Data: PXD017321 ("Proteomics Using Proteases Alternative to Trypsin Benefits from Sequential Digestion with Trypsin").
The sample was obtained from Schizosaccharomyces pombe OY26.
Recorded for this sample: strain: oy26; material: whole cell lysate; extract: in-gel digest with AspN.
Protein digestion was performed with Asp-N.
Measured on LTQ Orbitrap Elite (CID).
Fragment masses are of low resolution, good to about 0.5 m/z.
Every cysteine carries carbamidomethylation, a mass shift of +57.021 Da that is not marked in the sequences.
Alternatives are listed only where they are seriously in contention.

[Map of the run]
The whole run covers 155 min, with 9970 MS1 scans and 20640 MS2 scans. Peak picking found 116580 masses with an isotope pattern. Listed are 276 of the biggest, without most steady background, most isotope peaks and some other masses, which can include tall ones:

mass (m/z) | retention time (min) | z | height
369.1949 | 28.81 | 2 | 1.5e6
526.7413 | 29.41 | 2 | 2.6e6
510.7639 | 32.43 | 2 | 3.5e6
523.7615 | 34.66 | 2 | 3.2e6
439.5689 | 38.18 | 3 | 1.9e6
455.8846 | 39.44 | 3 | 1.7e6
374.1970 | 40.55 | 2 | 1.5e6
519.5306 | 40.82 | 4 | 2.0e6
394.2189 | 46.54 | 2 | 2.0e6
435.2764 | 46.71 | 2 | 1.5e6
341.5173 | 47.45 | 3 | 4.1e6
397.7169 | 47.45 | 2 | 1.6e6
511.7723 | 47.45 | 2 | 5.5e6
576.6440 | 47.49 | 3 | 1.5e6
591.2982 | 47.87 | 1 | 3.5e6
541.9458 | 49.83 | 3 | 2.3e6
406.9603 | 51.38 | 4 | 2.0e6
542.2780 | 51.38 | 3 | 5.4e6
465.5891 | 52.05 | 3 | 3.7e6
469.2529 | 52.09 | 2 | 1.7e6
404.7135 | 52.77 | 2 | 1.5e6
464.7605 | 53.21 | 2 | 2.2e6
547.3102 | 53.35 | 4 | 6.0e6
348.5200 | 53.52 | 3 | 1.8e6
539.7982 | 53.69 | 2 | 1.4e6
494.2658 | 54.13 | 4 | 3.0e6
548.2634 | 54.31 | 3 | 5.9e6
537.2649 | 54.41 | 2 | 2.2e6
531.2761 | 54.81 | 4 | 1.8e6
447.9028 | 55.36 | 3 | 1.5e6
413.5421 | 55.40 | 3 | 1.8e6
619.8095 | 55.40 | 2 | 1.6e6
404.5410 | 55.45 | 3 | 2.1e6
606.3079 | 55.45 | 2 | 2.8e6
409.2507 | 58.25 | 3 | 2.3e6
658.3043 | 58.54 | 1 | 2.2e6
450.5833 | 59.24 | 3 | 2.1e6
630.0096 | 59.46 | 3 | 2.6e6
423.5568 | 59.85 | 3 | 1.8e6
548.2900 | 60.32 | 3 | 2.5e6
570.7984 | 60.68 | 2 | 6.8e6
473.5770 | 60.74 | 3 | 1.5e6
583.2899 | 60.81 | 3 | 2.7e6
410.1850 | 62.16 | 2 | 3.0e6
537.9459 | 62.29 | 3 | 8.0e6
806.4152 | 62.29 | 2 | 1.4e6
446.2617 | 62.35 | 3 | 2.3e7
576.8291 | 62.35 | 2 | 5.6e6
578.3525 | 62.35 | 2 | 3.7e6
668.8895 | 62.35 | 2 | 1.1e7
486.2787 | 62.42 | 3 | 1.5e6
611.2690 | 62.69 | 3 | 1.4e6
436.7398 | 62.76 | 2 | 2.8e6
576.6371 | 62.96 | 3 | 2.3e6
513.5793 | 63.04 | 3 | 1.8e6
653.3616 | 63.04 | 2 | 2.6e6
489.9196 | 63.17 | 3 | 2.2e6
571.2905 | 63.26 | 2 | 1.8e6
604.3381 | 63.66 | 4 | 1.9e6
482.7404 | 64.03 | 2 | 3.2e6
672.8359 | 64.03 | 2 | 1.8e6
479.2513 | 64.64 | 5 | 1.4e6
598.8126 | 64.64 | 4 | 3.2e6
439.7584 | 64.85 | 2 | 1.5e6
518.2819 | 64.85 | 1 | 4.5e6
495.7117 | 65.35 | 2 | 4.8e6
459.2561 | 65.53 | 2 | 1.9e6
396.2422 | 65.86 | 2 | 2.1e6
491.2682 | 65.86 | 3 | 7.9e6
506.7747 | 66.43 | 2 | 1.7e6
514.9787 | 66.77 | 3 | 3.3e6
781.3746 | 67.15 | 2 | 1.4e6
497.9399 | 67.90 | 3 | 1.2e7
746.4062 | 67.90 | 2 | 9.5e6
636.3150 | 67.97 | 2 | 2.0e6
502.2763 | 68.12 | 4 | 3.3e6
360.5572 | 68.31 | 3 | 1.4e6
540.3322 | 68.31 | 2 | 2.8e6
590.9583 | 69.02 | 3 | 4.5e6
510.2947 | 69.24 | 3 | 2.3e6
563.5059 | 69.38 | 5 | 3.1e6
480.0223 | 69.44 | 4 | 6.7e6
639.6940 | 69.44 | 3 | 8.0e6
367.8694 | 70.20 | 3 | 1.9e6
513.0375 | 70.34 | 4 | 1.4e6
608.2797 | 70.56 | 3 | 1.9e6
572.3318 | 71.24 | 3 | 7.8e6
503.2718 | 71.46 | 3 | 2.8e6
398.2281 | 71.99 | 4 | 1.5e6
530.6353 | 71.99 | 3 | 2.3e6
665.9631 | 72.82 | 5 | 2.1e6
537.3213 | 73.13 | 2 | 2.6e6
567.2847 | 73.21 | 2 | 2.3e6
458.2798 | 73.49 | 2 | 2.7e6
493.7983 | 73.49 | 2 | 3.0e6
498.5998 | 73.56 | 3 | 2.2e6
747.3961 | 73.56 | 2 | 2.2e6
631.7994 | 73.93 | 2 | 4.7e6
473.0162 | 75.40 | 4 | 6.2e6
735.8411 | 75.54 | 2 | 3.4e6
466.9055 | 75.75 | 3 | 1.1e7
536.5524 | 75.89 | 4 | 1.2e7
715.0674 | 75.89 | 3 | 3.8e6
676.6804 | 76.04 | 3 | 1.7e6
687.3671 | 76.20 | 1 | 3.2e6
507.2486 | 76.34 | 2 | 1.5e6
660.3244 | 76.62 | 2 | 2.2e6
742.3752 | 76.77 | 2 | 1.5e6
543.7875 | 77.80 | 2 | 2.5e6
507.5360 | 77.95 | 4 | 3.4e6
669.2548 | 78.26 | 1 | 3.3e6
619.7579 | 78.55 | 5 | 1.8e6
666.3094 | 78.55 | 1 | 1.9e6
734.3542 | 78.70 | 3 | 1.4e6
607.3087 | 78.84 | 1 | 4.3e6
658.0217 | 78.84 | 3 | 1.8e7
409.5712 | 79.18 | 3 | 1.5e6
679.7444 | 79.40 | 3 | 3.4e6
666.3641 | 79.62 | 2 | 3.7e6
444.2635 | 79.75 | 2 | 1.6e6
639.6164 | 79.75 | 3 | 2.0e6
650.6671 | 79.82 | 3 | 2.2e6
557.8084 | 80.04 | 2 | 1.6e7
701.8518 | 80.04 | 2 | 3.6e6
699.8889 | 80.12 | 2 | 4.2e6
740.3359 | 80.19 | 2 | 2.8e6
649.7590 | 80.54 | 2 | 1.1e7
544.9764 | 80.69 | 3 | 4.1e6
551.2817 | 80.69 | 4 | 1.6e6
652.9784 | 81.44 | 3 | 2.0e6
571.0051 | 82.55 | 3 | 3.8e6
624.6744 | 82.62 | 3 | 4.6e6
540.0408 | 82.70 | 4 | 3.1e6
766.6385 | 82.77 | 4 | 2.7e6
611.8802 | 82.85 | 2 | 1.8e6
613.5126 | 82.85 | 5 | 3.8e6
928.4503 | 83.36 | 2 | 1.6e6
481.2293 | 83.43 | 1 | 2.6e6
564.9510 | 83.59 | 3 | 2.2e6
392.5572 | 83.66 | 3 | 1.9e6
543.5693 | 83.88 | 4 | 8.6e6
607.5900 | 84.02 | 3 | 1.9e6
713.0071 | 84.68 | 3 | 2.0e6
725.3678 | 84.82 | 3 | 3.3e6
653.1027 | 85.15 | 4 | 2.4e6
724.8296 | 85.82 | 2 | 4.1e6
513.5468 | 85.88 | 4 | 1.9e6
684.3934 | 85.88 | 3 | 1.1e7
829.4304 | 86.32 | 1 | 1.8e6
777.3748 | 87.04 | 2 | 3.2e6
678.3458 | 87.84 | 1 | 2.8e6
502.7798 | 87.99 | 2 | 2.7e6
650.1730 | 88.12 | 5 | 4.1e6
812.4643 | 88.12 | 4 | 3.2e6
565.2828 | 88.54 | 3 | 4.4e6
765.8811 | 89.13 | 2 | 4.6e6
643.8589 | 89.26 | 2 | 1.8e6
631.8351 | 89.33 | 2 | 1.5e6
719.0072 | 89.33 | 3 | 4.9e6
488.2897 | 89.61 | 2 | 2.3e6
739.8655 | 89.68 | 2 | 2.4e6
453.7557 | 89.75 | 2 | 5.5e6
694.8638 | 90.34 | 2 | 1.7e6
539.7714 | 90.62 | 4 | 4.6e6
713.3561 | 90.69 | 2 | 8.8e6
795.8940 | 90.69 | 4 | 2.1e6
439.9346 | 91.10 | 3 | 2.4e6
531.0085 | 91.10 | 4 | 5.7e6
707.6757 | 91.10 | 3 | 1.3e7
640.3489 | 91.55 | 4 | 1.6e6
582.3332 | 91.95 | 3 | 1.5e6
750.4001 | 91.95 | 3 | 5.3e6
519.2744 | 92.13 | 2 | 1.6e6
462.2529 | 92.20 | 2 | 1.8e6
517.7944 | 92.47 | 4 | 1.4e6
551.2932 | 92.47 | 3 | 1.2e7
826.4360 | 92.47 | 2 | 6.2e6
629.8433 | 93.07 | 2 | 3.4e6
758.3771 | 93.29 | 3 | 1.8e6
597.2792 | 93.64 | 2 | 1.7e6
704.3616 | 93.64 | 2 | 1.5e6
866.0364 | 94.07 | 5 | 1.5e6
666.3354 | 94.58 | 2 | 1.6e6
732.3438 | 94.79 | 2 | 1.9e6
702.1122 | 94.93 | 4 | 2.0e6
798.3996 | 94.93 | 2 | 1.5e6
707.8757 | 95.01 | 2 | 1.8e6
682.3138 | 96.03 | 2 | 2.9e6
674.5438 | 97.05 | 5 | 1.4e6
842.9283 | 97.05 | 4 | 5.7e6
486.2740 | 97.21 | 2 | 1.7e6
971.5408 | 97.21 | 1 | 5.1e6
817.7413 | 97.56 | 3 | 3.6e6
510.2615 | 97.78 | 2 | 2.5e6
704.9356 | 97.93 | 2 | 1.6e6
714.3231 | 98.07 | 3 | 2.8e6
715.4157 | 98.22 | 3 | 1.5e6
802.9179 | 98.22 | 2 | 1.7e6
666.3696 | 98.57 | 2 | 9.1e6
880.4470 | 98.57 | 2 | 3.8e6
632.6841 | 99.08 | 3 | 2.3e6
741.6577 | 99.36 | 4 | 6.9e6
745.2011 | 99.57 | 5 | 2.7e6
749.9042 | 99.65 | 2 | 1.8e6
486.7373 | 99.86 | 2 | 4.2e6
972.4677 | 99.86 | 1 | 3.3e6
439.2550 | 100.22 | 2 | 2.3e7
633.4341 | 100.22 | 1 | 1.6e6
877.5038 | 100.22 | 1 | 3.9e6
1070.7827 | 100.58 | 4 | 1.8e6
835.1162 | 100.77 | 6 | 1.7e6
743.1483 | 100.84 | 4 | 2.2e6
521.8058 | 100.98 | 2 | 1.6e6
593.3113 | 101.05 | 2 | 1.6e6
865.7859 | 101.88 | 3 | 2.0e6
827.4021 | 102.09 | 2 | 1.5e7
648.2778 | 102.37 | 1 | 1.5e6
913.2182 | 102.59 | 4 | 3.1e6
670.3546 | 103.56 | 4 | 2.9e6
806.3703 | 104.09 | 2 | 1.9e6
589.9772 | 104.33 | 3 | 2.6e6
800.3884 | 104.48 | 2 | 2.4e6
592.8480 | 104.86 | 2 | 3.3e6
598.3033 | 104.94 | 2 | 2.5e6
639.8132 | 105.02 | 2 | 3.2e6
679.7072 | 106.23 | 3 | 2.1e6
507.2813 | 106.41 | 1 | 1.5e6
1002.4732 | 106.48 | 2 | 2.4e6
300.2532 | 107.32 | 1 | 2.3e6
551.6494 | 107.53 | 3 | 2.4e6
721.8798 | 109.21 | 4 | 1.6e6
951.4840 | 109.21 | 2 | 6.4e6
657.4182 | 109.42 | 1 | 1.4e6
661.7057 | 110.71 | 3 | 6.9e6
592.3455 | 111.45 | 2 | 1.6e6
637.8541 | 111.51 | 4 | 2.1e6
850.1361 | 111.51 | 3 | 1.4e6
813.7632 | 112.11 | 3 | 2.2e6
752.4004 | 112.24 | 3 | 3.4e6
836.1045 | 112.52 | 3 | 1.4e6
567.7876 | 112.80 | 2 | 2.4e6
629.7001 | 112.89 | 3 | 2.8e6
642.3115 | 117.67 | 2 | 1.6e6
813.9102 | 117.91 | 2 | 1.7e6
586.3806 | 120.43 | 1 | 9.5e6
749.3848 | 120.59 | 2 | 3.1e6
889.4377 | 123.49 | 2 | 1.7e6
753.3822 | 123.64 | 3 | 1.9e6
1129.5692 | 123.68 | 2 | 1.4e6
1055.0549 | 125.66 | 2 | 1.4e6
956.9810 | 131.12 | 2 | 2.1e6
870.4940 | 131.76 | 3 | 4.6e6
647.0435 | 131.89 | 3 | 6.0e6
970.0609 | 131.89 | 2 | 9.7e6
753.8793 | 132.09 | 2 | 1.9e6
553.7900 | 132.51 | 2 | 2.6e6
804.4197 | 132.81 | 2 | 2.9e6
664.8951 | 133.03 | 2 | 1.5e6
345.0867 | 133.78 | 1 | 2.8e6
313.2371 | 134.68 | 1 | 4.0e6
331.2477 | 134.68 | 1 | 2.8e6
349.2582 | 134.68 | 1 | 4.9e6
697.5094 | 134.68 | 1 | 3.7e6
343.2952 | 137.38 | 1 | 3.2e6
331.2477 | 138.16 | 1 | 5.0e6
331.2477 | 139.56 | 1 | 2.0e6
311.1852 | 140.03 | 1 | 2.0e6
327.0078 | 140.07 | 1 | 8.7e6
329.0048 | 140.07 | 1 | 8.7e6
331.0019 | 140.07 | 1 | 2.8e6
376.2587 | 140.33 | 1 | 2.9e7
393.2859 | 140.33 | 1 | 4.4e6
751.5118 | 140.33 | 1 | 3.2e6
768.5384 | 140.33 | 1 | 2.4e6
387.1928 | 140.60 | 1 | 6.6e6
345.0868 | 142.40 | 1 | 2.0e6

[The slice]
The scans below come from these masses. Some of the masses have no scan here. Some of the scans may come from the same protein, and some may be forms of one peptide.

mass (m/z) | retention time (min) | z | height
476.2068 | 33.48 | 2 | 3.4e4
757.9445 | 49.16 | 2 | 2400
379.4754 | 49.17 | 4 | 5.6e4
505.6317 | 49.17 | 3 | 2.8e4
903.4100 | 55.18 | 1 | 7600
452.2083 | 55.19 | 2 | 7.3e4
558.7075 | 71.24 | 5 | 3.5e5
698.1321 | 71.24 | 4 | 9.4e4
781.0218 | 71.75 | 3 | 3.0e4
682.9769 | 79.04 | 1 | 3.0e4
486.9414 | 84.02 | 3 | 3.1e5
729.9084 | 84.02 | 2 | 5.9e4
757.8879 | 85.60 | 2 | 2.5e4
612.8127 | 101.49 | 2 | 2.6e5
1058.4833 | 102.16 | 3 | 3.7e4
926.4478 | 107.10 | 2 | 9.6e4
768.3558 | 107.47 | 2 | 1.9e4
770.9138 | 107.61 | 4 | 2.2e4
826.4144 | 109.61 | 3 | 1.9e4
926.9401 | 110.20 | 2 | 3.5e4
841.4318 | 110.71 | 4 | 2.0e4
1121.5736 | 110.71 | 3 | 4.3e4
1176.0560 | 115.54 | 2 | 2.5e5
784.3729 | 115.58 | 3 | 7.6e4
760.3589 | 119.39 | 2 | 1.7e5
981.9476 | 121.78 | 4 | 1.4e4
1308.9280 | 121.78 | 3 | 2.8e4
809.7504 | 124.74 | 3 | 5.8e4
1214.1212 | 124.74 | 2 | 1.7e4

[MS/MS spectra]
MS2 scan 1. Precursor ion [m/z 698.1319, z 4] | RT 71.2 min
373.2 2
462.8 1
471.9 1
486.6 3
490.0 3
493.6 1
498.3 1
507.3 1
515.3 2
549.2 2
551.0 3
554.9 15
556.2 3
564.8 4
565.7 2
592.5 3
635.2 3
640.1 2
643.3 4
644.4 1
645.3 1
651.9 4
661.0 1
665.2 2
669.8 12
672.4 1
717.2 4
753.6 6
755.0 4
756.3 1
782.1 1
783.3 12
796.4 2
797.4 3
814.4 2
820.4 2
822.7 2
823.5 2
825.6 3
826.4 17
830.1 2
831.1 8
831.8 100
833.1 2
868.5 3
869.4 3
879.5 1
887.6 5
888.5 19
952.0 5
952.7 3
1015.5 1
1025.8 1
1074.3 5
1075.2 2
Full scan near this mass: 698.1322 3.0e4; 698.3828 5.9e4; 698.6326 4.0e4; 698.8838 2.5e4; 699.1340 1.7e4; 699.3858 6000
Rank 1: DAKSLQPFKLPGGTIEENRSRHPLV [90%]
Ion assignments:
m/z 564.8: b10++
m/z 643.3: b6
m/z 644.4: b6 iso1
m/z 783.3: y14++
m/z 831.8: y15++
m/z 869.4: b8-H2O
m/z 887.6: b8
m/z 952.0: y17++
m/z 1074.3: y19++

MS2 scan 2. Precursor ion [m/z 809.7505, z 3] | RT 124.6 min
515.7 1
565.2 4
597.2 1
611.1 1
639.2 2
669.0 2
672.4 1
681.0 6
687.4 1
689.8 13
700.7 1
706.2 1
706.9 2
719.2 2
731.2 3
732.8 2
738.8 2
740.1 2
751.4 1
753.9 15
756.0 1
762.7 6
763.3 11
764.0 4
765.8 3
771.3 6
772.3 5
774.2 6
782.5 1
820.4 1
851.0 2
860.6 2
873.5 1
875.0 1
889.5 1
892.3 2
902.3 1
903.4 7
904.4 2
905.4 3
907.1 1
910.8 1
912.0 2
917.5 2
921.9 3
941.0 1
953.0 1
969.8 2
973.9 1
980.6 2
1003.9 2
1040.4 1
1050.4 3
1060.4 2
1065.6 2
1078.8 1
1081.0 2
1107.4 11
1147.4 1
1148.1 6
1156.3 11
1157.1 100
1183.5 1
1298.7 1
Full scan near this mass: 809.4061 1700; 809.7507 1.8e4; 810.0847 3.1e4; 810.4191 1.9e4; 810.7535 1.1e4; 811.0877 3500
Rank 1: DPSYRGQILVFTFPTVGNYGVP [90%]
Ion assignments:
m/z 689.8: b12++
m/z 753.9: b13-H2O++
m/z 763.3: b13++
m/z 903.4: y9
m/z 904.4: y9 iso1
m/z 917.5: b8
m/z 1050.4: y10
m/z 1107.4: b20++
m/z 1156.3: y21++ or b21++

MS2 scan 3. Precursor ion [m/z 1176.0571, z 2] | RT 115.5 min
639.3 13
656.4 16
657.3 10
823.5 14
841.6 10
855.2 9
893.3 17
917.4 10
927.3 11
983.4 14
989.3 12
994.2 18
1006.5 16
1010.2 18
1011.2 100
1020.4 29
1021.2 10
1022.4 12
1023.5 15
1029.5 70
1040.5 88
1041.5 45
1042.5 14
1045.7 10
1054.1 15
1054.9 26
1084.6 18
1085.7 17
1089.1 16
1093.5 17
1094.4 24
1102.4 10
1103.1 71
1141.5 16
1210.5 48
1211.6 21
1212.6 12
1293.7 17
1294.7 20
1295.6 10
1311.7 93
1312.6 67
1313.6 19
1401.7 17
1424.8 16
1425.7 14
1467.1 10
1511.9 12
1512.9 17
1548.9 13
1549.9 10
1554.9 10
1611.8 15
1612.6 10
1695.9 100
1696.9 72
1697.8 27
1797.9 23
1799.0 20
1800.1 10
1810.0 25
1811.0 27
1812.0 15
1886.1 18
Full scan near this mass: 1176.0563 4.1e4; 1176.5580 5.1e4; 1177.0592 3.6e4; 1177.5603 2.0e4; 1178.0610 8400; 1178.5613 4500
Rank 1: DESPINPSSITGLGKDWSTAFE [99%]
Ion assignments:
m/z 639.3: b6-NH3
m/z 656.4: b6 or y12++
m/z 823.5: b8-NH3
m/z 855.2: y7
m/z 983.4: y8
m/z 1023.5: b10-NH3 or y9-NH3
m/z 1029.5: b20++
m/z 1040.5: y9 or b10
m/z 1054.1: y20++
m/z 1141.5: b11
m/z 1210.5: y11
m/z 1211.6: y11 iso1
m/z 1293.7: b13-H2O or y12-H2O
m/z 1294.7: b13-NH3 or y12-NH3
m/z 1311.7: y12
m/z 1312.6: y12 iso1
m/z 1424.8: y13
m/z 1425.7: y13 iso1
m/z 1511.9: y14
m/z 1611.8: b16
m/z 1612.6: b16 iso1
m/z 1695.9: y16
m/z 1696.9: y16 iso1
m/z 1797.9: b17
m/z 1799.0: b17 iso1
m/z 1810.0: y17
m/z 1811.0: y17 iso1

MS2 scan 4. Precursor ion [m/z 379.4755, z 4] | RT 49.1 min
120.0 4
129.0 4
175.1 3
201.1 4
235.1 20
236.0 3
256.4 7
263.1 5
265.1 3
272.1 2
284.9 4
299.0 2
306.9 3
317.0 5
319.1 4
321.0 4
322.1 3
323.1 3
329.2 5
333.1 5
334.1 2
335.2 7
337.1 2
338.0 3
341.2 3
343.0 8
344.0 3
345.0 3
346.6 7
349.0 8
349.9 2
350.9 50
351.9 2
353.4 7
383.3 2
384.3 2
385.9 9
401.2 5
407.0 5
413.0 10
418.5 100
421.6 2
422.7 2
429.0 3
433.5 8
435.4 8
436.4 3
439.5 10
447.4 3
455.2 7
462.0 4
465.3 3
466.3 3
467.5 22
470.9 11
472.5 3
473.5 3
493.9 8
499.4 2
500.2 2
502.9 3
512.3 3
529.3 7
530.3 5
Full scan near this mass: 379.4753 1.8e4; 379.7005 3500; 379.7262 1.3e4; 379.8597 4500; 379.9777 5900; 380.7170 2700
Rank 1: DFVRKVIKQERP [99%]
Ion assignments:
m/z 120.0: immonium F
m/z 235.1: a2
m/z 263.1: b2
m/z 272.1: y2
m/z 385.9: y6++
m/z 401.2: y3
m/z 418.5: y10+++
m/z 467.5: y11+++ or b11+++
m/z 529.3: y4

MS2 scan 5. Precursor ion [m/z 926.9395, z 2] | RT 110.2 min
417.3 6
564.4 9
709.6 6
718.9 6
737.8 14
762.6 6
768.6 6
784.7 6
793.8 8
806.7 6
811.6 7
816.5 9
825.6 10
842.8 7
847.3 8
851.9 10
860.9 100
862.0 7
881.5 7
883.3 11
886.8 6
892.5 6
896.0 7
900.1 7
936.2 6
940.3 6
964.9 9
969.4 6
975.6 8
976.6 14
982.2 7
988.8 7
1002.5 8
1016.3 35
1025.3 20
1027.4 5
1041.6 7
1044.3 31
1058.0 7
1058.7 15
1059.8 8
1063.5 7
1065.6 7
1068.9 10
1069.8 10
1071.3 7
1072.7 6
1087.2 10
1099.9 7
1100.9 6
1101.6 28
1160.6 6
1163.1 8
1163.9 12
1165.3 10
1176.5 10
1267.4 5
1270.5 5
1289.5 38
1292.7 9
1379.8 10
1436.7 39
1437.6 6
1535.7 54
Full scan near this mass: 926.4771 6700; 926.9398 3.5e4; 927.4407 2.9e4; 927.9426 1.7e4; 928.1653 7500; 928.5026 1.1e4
Rank 1: DASSLSN[+0.9840]GWKELFVNAN [95%]
Ion assignments:
m/z 417.3: y4
m/z 564.4: y5
m/z 860.9: b16++ or y16-H2O++
m/z 1160.6: y10-NH3
m/z 1176.5: b11
m/z 1289.5: b12
m/z 1292.7: y11
m/z 1379.8: y12
m/z 1436.7: b13
m/z 1437.6: b13 iso1
m/z 1535.7: b14

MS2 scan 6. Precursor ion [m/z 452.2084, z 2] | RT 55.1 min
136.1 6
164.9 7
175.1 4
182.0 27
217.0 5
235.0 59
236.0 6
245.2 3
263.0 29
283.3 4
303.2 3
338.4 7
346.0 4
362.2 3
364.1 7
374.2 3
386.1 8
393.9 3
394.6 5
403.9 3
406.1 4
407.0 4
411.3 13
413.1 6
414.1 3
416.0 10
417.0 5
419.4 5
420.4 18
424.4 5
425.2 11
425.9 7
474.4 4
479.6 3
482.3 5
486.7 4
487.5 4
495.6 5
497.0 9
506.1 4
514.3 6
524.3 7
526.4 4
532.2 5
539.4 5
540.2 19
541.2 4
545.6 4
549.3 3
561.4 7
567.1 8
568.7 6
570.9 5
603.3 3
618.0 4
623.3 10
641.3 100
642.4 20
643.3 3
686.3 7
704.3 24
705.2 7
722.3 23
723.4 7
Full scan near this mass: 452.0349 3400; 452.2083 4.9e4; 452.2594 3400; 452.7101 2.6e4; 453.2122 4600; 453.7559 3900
Rank 1: DFTKETY [99%]
Ion assignments:
m/z 136.1: immonium Y
m/z 182.0: y1
m/z 235.0: a2
m/z 263.0: b2
m/z 346.0: b3-H2O
m/z 364.1: b3
m/z 540.2: y4
m/z 541.2: y4 iso1
m/z 603.3: b5-H2O
m/z 623.3: y5-H2O
m/z 641.3: y5
m/z 642.4: y5 iso1
m/z 704.3: b6-H2O
m/z 722.3: b6
m/z 723.4: b6 iso1

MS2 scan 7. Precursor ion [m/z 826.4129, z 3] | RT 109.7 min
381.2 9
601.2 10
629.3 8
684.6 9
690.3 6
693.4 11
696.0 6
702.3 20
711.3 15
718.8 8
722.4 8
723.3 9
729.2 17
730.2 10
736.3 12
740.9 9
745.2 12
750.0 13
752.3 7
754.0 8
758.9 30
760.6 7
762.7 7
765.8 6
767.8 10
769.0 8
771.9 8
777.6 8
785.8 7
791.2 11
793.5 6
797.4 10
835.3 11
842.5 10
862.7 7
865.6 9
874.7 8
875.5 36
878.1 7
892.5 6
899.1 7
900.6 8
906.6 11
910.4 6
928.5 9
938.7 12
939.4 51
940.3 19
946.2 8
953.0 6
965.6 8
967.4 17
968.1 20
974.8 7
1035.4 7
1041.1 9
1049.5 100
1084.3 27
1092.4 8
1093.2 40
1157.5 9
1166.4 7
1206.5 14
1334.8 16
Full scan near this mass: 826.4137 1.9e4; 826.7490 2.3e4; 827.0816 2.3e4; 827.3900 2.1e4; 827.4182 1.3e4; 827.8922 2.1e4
Rank 1: DYKLMALELEDKSVLQGYSFGA [99%]
Ion assignments:
m/z 381.2: y4
m/z 601.2: y6
m/z 711.3: y7-H2O
m/z 722.4: b6
m/z 729.2: y7
m/z 730.2: y7 iso1
m/z 769.0: b13++
m/z 835.3: b7
m/z 842.5: y8
m/z 939.4: b16++
m/z 967.4: b17++
m/z 1049.5: b18++
m/z 1092.4: b19++
m/z 1206.5: b10

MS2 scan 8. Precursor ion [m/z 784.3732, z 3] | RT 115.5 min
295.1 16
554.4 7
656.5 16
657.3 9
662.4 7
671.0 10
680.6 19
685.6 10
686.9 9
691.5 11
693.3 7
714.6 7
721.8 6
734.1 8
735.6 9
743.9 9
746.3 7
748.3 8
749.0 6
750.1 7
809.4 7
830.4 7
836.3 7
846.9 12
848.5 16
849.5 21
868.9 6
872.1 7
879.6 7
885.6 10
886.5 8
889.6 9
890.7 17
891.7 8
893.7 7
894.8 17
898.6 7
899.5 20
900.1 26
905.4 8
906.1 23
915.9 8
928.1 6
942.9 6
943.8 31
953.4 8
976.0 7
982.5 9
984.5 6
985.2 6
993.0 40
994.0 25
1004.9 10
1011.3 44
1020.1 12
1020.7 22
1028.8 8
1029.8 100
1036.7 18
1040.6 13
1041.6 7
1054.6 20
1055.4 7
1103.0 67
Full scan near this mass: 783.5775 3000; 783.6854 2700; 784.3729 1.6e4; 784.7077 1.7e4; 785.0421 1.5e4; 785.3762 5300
Rank 1: DESPINPSSITGLGKDWSTAFE [90%]
Ion assignments:
m/z 295.1: y2
m/z 554.4: y5
m/z 749.0: b15++
m/z 848.5: y16++
m/z 890.7: b17-H2O++
m/z 899.5: b17++ or a9
m/z 1020.1: b20-H2O++
m/z 1040.6: y9 or b10
m/z 1103.0: b21++

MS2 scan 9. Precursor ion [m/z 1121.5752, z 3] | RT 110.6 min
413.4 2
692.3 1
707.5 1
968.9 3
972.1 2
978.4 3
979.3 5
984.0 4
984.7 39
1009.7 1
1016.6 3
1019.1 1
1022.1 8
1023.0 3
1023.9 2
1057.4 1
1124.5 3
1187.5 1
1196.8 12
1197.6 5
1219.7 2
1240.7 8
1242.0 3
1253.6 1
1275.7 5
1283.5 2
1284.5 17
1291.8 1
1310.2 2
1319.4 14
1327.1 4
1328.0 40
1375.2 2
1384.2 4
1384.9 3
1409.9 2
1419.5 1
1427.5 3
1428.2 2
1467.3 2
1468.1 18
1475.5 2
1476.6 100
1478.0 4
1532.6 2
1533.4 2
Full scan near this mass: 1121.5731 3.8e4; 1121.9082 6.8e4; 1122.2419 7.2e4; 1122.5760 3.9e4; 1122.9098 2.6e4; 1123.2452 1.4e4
Rank 1: [+42.0106]-SGLLPSLSSSFPLVQSEALGMPRTHGPKPSEN [90%]
Ion assignments:
m/z 968.9: y18++
m/z 1022.1: y29+++
m/z 1196.8: y22++
m/z 1283.5: y24++
m/z 1327.1: y25++
m/z 1384.2: y26++
m/z 1427.5: y27++
m/z 1532.6: y29++

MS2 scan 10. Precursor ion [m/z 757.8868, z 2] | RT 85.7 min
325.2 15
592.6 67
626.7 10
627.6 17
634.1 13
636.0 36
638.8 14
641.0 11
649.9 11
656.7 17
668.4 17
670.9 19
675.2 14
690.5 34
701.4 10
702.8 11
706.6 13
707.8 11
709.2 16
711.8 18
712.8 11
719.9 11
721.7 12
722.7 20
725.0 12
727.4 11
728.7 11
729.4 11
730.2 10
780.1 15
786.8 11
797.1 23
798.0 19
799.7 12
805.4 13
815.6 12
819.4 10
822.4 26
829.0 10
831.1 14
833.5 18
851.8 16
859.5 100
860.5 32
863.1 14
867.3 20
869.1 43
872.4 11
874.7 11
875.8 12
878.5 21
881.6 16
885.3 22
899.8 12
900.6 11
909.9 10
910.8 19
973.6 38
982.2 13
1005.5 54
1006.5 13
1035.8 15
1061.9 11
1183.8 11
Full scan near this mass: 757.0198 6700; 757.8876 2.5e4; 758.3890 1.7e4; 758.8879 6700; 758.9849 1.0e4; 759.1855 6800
Compared with scan 3, this peptide measures about 836.34 Da lighter. Moved by the same mass, divided by the ion's charge: that scan's y16 to 859.5 (y9 here), y17 to 973.6 (y10 here), y20++ to 636.0 (y13++ here).
Rank 1: DESPINPSSITGLGK [90%]
Ion assignments:
m/z 592.6: y12++
m/z 636.0: y13++
m/z 822.4: b8-H2O
m/z 859.5: y9
m/z 860.5: y9 iso1
m/z 973.6: y10
m/z 1183.8: y12

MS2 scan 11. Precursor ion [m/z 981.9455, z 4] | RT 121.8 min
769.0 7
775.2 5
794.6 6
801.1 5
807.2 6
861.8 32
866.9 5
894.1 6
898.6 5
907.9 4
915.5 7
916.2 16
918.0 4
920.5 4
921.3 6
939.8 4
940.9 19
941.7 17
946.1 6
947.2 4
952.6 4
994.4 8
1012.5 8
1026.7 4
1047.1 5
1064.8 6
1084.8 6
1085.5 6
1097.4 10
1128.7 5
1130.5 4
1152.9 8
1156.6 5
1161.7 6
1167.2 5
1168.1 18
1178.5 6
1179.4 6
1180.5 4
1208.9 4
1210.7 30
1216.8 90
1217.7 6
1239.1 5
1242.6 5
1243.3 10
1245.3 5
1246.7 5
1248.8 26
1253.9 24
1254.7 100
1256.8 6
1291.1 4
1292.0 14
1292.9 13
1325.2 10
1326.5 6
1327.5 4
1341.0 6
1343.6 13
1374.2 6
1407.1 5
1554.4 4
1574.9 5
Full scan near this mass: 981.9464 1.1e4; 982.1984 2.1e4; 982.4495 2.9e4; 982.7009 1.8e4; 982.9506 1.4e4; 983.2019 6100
Rank 1: DGSNEGIYNTEYPFFSVQFHPESTPGPRDTEFLF [60%]
Ion assignments:
m/z 861.8: y22+++
m/z 916.2: y23+++
m/z 1178.5: y10
m/z 1243.3: y21++
m/z 1253.9: b33+++
m/z 1292.0: y22++
m/z 1326.5: b12-NH3
m/z 1327.5: b12-NH3 iso1
m/z 1343.6: b12
m/z 1374.2: b24++

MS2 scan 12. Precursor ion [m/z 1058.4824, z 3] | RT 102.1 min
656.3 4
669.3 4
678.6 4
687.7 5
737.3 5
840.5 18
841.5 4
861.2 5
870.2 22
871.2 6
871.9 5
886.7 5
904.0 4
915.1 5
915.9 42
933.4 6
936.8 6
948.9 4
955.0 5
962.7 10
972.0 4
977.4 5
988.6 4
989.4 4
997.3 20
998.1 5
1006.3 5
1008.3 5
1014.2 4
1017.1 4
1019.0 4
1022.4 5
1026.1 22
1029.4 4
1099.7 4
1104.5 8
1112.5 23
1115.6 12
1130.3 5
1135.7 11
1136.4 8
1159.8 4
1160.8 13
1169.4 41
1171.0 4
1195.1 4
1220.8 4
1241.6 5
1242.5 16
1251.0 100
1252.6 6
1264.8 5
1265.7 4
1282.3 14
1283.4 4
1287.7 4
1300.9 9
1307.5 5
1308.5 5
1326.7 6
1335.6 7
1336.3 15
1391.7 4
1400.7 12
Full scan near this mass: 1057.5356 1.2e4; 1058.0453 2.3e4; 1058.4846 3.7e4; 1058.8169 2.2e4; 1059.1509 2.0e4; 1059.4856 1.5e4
Rank 1: DGSNEGIYNTEYPFFSVQ[+0.9840]FHPESTPGPR [60%]; alternatively DGSNEGIYNTEYPFFSVQFHPESTPGPR with an M+1 precursor [25%]
Either deamidation, or the instrument picked a heavier isotope.
Ion assignments, taking the likeliest candidate:
m/z 656.3: b7-NH3
m/z 840.5: y8
m/z 841.5: y8 iso1
m/z 915.9: y16++
m/z 977.4: y9
m/z 997.3: y17++
m/z 1112.5: y19++
m/z 1160.8: y20-H2O++
m/z 1169.4: y20++
m/z 1251.0: y21++
m/z 1336.3: y23++
m/z 1400.7: y24++

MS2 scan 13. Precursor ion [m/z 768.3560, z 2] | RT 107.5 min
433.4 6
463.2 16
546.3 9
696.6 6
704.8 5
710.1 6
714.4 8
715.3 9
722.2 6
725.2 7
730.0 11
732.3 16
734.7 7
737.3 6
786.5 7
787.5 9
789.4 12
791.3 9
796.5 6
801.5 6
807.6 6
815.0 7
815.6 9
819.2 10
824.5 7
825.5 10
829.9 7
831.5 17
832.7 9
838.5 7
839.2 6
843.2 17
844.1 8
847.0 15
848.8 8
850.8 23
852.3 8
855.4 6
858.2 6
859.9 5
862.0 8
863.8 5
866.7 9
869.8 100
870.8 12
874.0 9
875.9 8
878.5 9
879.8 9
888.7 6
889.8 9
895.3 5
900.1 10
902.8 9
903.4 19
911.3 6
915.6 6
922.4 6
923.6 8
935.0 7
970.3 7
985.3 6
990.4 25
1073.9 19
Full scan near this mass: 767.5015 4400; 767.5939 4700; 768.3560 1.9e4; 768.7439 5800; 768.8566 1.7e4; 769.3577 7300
Rank 1: DGLFISNGPGDPSLM[+15.9949] [90%]
Ion assignments:
m/z 433.4: b4
m/z 463.2: y4
m/z 546.3: b5
m/z 732.3: y7
m/z 787.5: b8-NH3
m/z 789.4: y8
m/z 903.4: y9
m/z 990.4: y10

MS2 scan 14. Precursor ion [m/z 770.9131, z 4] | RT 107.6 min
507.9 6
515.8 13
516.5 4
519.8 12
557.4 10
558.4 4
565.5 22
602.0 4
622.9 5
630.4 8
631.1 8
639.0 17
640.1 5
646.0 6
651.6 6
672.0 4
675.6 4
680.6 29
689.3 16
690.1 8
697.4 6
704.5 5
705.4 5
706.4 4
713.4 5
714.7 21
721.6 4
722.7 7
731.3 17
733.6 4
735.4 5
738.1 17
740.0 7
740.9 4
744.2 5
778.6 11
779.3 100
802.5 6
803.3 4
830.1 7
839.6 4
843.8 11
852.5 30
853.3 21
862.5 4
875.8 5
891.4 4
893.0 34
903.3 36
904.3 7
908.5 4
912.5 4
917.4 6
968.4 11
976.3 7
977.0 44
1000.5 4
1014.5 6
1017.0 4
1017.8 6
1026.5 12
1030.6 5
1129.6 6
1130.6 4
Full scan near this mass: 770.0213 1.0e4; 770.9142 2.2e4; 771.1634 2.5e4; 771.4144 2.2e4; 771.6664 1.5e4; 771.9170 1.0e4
Rank 1: DPSYRGQILVFTFPTVGNYGVPDRRIL [90%]
Ion assignments:
m/z 515.8: b9++
m/z 519.8: y14+++
m/z 557.4: y4
m/z 558.4: y4 iso1
m/z 565.5: b10++
m/z 639.0: b11++
m/z 689.3: b12++
m/z 779.3: y14++
m/z 852.5: y15++
m/z 903.3: y16++
m/z 917.4: b8
m/z 977.0: y17++
m/z 1026.5: y18++
m/z 1030.6: b9
m/z 1129.6: b10
m/z 1130.6: b10 iso1

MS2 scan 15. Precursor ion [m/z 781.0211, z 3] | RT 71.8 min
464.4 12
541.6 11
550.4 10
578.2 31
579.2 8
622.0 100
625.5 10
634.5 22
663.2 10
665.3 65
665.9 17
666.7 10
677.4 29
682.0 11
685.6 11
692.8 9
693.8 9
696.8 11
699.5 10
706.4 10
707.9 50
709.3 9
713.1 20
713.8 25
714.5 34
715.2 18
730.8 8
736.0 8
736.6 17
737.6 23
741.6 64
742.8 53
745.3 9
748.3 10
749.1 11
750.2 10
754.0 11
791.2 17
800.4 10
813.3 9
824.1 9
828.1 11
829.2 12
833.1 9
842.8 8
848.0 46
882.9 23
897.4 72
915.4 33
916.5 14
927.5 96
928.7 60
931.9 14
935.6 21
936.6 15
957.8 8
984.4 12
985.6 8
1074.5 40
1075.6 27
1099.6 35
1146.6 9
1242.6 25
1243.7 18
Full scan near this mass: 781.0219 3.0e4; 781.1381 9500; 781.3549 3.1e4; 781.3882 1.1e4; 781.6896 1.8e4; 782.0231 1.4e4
Rank 1: DPKEPTCSPSPAFYSVNGEMK [99%]
Ion assignments:
m/z 464.4: y8++ or y4
m/z 550.4: b10++
m/z 578.2: y5
m/z 579.2: y5 iso1
m/z 622.0: y11++
m/z 634.5: b12++
m/z 665.3: y12++
m/z 677.4: y6
m/z 707.9: b13++
m/z 713.8: y13++
m/z 742.8: y20+++
m/z 833.1: b15++
m/z 897.4: b8-H2O
m/z 915.4: b8
m/z 916.5: b8 iso1
m/z 927.5: y8
m/z 984.4: a9
m/z 1074.5: y9
m/z 1075.6: y9 iso1
m/z 1099.6: b10
m/z 1242.6: y11
m/z 1243.7: y11 iso1

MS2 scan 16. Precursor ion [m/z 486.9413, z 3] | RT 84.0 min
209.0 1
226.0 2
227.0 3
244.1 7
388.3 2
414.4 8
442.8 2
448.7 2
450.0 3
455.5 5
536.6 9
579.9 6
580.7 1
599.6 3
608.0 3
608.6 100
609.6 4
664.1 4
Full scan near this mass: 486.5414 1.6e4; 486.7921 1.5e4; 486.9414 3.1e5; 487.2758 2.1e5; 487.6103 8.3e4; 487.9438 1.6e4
Rank 1: DQGSMLGRLLIQK [90%]
Ion assignments:
m/z 226.0: b2-H2O
m/z 227.0: b2-NH3
m/z 244.1: b2
m/z 536.6: y9++ or b10++
m/z 579.9: y10++
m/z 608.6: y11++

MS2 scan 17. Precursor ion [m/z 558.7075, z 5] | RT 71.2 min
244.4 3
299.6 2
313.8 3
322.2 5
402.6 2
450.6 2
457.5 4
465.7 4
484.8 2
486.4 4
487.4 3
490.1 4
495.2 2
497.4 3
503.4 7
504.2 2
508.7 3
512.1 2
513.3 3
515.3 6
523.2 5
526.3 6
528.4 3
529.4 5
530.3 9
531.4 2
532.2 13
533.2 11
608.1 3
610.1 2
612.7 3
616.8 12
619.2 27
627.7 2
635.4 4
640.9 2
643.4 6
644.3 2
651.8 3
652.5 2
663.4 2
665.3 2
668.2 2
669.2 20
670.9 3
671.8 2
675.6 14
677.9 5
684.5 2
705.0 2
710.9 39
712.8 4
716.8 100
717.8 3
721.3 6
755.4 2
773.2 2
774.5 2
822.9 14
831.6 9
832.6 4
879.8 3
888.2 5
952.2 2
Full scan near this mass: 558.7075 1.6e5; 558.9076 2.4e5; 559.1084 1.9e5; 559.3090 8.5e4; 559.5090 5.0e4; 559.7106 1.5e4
Rank 1: DAKSLQPFKLPGGTIEENRSRHPLV [99%]
Ion assignments:
m/z 515.3: b5
m/z 619.2: y10++
m/z 643.4: b6
m/z 644.3: b6 iso1
m/z 675.6: y11++
m/z 716.8: y19+++
m/z 822.9: y15-NH3++ or y15-H2O++
m/z 831.6: y15++
m/z 888.2: y16++

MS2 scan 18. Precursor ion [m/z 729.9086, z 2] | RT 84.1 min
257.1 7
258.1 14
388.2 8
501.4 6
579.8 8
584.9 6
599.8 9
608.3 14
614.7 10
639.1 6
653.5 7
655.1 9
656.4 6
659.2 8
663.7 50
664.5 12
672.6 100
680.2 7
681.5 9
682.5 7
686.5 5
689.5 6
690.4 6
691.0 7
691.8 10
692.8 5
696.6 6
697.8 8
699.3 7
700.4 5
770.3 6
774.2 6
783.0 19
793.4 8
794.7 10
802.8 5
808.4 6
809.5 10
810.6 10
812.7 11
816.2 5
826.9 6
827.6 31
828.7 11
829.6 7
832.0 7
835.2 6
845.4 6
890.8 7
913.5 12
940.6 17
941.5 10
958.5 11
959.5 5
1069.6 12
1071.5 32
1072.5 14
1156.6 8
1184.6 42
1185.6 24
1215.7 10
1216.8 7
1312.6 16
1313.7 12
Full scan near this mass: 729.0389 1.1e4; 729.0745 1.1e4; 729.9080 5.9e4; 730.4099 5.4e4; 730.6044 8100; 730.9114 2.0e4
Rank 1: DQGSMLGRLLIQK [99%]
Ion assignments:
m/z 257.1: y2-H2O
m/z 258.1: y2-NH3
m/z 501.4: y4
m/z 579.8: y10++
m/z 608.3: y11++
m/z 672.6: y12++
m/z 809.5: y7-H2O
m/z 827.6: y7
m/z 828.7: y7 iso1
m/z 845.4: b8
m/z 940.6: y8
m/z 941.5: y8 iso1
m/z 958.5: b9
m/z 959.5: b9 iso1
m/z 1071.5: b10 or y9
m/z 1156.6: a11
m/z 1184.6: b11
m/z 1185.6: b11 iso1
m/z 1215.7: y11
m/z 1216.8: y11 iso1
m/z 1312.6: b12
m/z 1313.7: b12 iso1

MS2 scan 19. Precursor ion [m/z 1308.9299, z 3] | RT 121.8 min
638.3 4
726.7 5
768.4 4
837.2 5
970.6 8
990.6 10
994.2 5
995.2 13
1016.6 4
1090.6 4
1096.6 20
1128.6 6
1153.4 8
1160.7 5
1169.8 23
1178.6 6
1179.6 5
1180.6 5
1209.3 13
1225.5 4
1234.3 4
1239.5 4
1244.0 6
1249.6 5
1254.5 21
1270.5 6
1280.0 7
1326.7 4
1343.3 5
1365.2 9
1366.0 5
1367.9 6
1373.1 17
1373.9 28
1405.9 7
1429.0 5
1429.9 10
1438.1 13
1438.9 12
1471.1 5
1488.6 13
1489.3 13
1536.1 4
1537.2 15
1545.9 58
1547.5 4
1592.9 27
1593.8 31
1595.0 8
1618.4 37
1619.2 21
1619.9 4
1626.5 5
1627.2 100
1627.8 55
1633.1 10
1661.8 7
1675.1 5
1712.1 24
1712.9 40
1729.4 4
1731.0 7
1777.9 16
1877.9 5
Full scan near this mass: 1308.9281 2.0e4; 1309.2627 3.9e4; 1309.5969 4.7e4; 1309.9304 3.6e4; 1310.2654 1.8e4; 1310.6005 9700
Rank 1: DGSNEGIYNTEYPFFSVQFHPESTPGPRDTEFLF [90%]
Ion assignments:
m/z 638.3: y5-H2O
m/z 1169.8: y20++
m/z 1178.6: y10
m/z 1179.6: y10 iso1
m/z 1280.0: b22++
m/z 1365.2: b24-H2O++
m/z 1373.1: y23++
m/z 1438.1: y24++
m/z 1488.6: y25++
m/z 1592.9: y14
m/z 1593.8: y14 iso1
m/z 1627.2: y27++
m/z 1712.1: y29++
m/z 1712.9: y15-NH3

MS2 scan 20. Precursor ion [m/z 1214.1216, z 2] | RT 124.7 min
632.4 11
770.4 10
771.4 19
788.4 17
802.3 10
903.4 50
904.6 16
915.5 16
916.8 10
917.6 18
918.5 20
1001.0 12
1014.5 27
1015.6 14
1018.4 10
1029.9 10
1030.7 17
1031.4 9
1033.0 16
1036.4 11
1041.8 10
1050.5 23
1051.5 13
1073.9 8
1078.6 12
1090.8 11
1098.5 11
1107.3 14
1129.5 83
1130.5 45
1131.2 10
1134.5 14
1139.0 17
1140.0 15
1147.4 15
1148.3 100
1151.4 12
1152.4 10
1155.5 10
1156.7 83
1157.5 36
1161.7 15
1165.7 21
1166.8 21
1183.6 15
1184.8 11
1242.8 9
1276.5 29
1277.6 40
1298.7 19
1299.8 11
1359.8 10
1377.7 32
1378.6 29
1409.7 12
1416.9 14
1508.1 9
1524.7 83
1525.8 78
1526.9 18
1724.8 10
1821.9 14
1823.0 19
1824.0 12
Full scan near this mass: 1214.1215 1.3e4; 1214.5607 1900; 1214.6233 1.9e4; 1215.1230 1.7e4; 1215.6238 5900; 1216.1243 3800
Rank 1: DPSYRGQILVFTFPTVGNYGVP [90%]
Ion assignments:
m/z 788.4: y8-H2O
m/z 903.4: y9
m/z 904.6: y9 iso1
m/z 1050.5: y10
m/z 1051.5: y10 iso1
m/z 1078.6: b19++
m/z 1129.5: b10
m/z 1130.5: b10 iso1
m/z 1134.5: y11-NH3
m/z 1151.4: y11
m/z 1152.4: y11 iso1
m/z 1156.7: y21++ or b21++
m/z 1298.7: y12
m/z 1299.8: y12 iso1
m/z 1377.7: b12
m/z 1378.6: b12 iso1
m/z 1524.7: b13
m/z 1525.8: b13 iso1
m/z 1821.9: b16
m/z 1823.0: b16 iso1

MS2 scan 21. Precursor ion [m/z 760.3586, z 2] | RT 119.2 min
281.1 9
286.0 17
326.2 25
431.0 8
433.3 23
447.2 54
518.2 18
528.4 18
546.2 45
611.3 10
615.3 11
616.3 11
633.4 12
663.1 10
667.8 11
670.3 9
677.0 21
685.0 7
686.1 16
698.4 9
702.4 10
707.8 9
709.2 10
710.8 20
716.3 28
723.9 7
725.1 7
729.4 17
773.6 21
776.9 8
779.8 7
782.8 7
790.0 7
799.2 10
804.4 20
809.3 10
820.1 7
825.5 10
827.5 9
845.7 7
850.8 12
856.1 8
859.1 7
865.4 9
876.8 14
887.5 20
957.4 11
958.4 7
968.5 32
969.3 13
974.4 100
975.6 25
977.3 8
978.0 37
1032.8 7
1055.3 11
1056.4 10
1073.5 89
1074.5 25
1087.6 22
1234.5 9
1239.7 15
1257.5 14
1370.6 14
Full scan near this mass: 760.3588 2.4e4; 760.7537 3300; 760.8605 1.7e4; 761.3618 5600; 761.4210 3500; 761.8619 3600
Against scan 13, the neutral mass is about 15.99 Da lighter. Shared peaks include scan 13's b4 and b5. Moved by the same mass: scan 13's y4 to 447.2, y7 to 716.3, y8 to 773.6, y9 to 887.5, y10 to 974.4.
Rank 1: DGLFISNGPGDPSLM [99%]
Ion assignments:
m/z 286.0: b3
m/z 433.3: b4
m/z 447.2: y4
m/z 518.2: a5
m/z 546.2: b5
m/z 615.3: b6-H2O
m/z 633.4: b6
m/z 716.3: y7
m/z 729.4: b7-H2O
m/z 773.6: y8
m/z 804.4: b8
m/z 887.5: y9
m/z 957.4: y10-NH3
m/z 974.4: y10
m/z 1055.3: b11-H2O
m/z 1073.5: b11
m/z 1074.5: b11 iso1
m/z 1087.6: y11
m/z 1234.5: y12
m/z 1239.7: b13-H2O
m/z 1257.5: b13
m/z 1370.6: b14

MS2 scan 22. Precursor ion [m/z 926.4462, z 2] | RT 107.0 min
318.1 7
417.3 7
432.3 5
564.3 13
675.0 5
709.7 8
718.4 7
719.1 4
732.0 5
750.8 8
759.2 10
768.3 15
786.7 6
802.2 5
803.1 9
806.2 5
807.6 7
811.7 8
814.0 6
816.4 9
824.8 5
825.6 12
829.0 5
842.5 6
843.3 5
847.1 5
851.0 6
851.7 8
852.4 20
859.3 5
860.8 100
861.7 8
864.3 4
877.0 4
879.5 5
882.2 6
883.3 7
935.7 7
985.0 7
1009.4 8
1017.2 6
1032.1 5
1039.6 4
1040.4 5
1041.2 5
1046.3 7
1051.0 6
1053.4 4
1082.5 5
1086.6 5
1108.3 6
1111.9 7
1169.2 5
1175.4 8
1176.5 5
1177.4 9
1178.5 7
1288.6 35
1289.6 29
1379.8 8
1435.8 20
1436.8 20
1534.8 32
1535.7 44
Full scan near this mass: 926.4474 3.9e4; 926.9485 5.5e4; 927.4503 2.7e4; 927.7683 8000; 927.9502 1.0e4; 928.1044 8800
Rank 1: DASSLSNGWKELFVNAN [99%]
Ion assignments:
m/z 318.1: y3
m/z 417.3: y4
m/z 564.3: y5
m/z 768.3: b14++
m/z 860.8: b16++
m/z 1046.3: b10
m/z 1175.4: b11
m/z 1176.5: b11 iso1
m/z 1177.4: y10
m/z 1178.5: y10 iso1
m/z 1288.6: b12
m/z 1289.6: b12 iso1
m/z 1435.8: b13
m/z 1436.8: b13 iso1
m/z 1534.8: b14

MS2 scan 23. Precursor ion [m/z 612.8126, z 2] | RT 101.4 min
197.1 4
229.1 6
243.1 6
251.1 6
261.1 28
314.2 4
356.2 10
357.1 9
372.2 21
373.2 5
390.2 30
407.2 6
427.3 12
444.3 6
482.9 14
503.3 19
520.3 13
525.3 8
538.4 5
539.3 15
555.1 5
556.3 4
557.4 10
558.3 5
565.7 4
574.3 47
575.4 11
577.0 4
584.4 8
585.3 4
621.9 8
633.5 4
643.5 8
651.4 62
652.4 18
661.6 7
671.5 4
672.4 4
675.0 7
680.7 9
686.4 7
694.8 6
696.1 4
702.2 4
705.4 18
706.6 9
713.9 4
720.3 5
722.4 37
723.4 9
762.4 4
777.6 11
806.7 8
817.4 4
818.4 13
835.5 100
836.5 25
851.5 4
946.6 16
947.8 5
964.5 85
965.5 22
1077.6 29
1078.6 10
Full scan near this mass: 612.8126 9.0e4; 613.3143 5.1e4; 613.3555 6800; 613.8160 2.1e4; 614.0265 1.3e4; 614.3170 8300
Rank 1: DYKLMALELE [99%]
Ion assignments:
m/z 243.1: y2-H2O
m/z 251.1: a2
m/z 261.1: y2 or b2-H2O
m/z 372.2: y3-H2O
m/z 373.2: y3-H2O iso1
m/z 390.2: y3
m/z 407.2: b3
m/z 482.9: b8++
m/z 503.3: y4 or b4-NH3
m/z 520.3: b4
m/z 539.3: b9++
m/z 574.3: y5
m/z 575.4: y5 iso1
m/z 633.5: b5-H2O
m/z 651.4: b5
m/z 652.4: b5 iso1
m/z 705.4: y6
m/z 722.4: b6
m/z 723.4: b6 iso1
m/z 817.4: b7-H2O
m/z 818.4: y7
m/z 835.5: b7
m/z 836.5: b7 iso1
m/z 946.6: y8
m/z 947.8: y8 iso1
m/z 964.5: b8
m/z 965.5: b8 iso1
m/z 1077.6: b9
m/z 1078.6: b9 iso1

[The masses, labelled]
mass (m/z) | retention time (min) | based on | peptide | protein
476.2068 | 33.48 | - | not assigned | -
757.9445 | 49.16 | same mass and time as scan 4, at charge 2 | DFVRKVIKQERP | ura1
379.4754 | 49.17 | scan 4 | DFVRKVIKQERP | ura1
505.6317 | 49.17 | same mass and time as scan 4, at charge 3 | DFVRKVIKQERP | ura1
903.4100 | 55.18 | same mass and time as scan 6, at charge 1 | DFTKETY | ura1
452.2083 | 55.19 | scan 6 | DFTKETY | ura1
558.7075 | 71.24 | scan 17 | DAKSLQPFKLPGGTIEENRSRHPLV | ura1
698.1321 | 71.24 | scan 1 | DAKSLQPFKLPGGTIEENRSRHPLV | ura1
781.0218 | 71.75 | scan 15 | DPKEPTCSPSPAFYSVNGEMK | ura1
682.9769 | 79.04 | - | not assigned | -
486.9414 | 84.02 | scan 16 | DQGSMLGRLLIQK | ura1
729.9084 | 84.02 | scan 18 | DQGSMLGRLLIQK | ura1
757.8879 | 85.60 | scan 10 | DESPINPSSITGLGK | ura1
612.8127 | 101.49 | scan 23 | DYKLMALELE | ura1
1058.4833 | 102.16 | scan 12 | DGSNEGIYNTEYPFFSVQ[+0.9840]FHPESTPGPR (uncertain) | ura1
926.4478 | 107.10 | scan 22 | DASSLSNGWKELFVNAN | ura1
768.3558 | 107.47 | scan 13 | DGLFISNGPGDPSLM[+15.9949] | ura1
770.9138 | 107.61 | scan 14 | DPSYRGQILVFTFPTVGNYGVPDRRIL | ura1
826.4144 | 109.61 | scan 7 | DYKLMALELEDKSVLQGYSFGA | ura1
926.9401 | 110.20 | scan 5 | DASSLSN[+0.9840]GWKELFVNAN | ura1
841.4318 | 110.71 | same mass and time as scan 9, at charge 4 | [+42.0106]-SGLLPSLSSSFPLVQSEALGMPRTHGPKPSEN | ura1
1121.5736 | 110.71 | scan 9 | [+42.0106]-SGLLPSLSSSFPLVQSEALGMPRTHGPKPSEN | ura1
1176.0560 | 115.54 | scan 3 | DESPINPSSITGLGKDWSTAFE | ura1
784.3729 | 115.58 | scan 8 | DESPINPSSITGLGKDWSTAFE | ura1
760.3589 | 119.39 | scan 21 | DGLFISNGPGDPSLM | ura1
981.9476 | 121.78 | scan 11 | DGSNEGIYNTEYPFFSVQFHPESTPGPRDTEFLF (uncertain) | ura1, if the peptide is right
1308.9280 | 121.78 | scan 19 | DGSNEGIYNTEYPFFSVQFHPESTPGPRDTEFLF | ura1
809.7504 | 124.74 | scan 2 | DPSYRGQILVFTFPTVGNYGVP | ura1
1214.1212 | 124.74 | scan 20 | DPSYRGQILVFTFPTVGNYGVP | ura1

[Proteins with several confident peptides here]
- Scans 1, 2, 3, 4, 5, 6, 7, 8, 9, 10, 12, 13, 14, 15, 16, 17, 18, 19, 20, 21, 22 and 23: 16 peptides of Multifunctional protein ura1 (ura1, Q09794). These scans cover residues 2-76, 99-125, 189-223, 295-316, 386-436, 448-472 and 539-550 of its 2244 residues. Scan 11 may belong here too.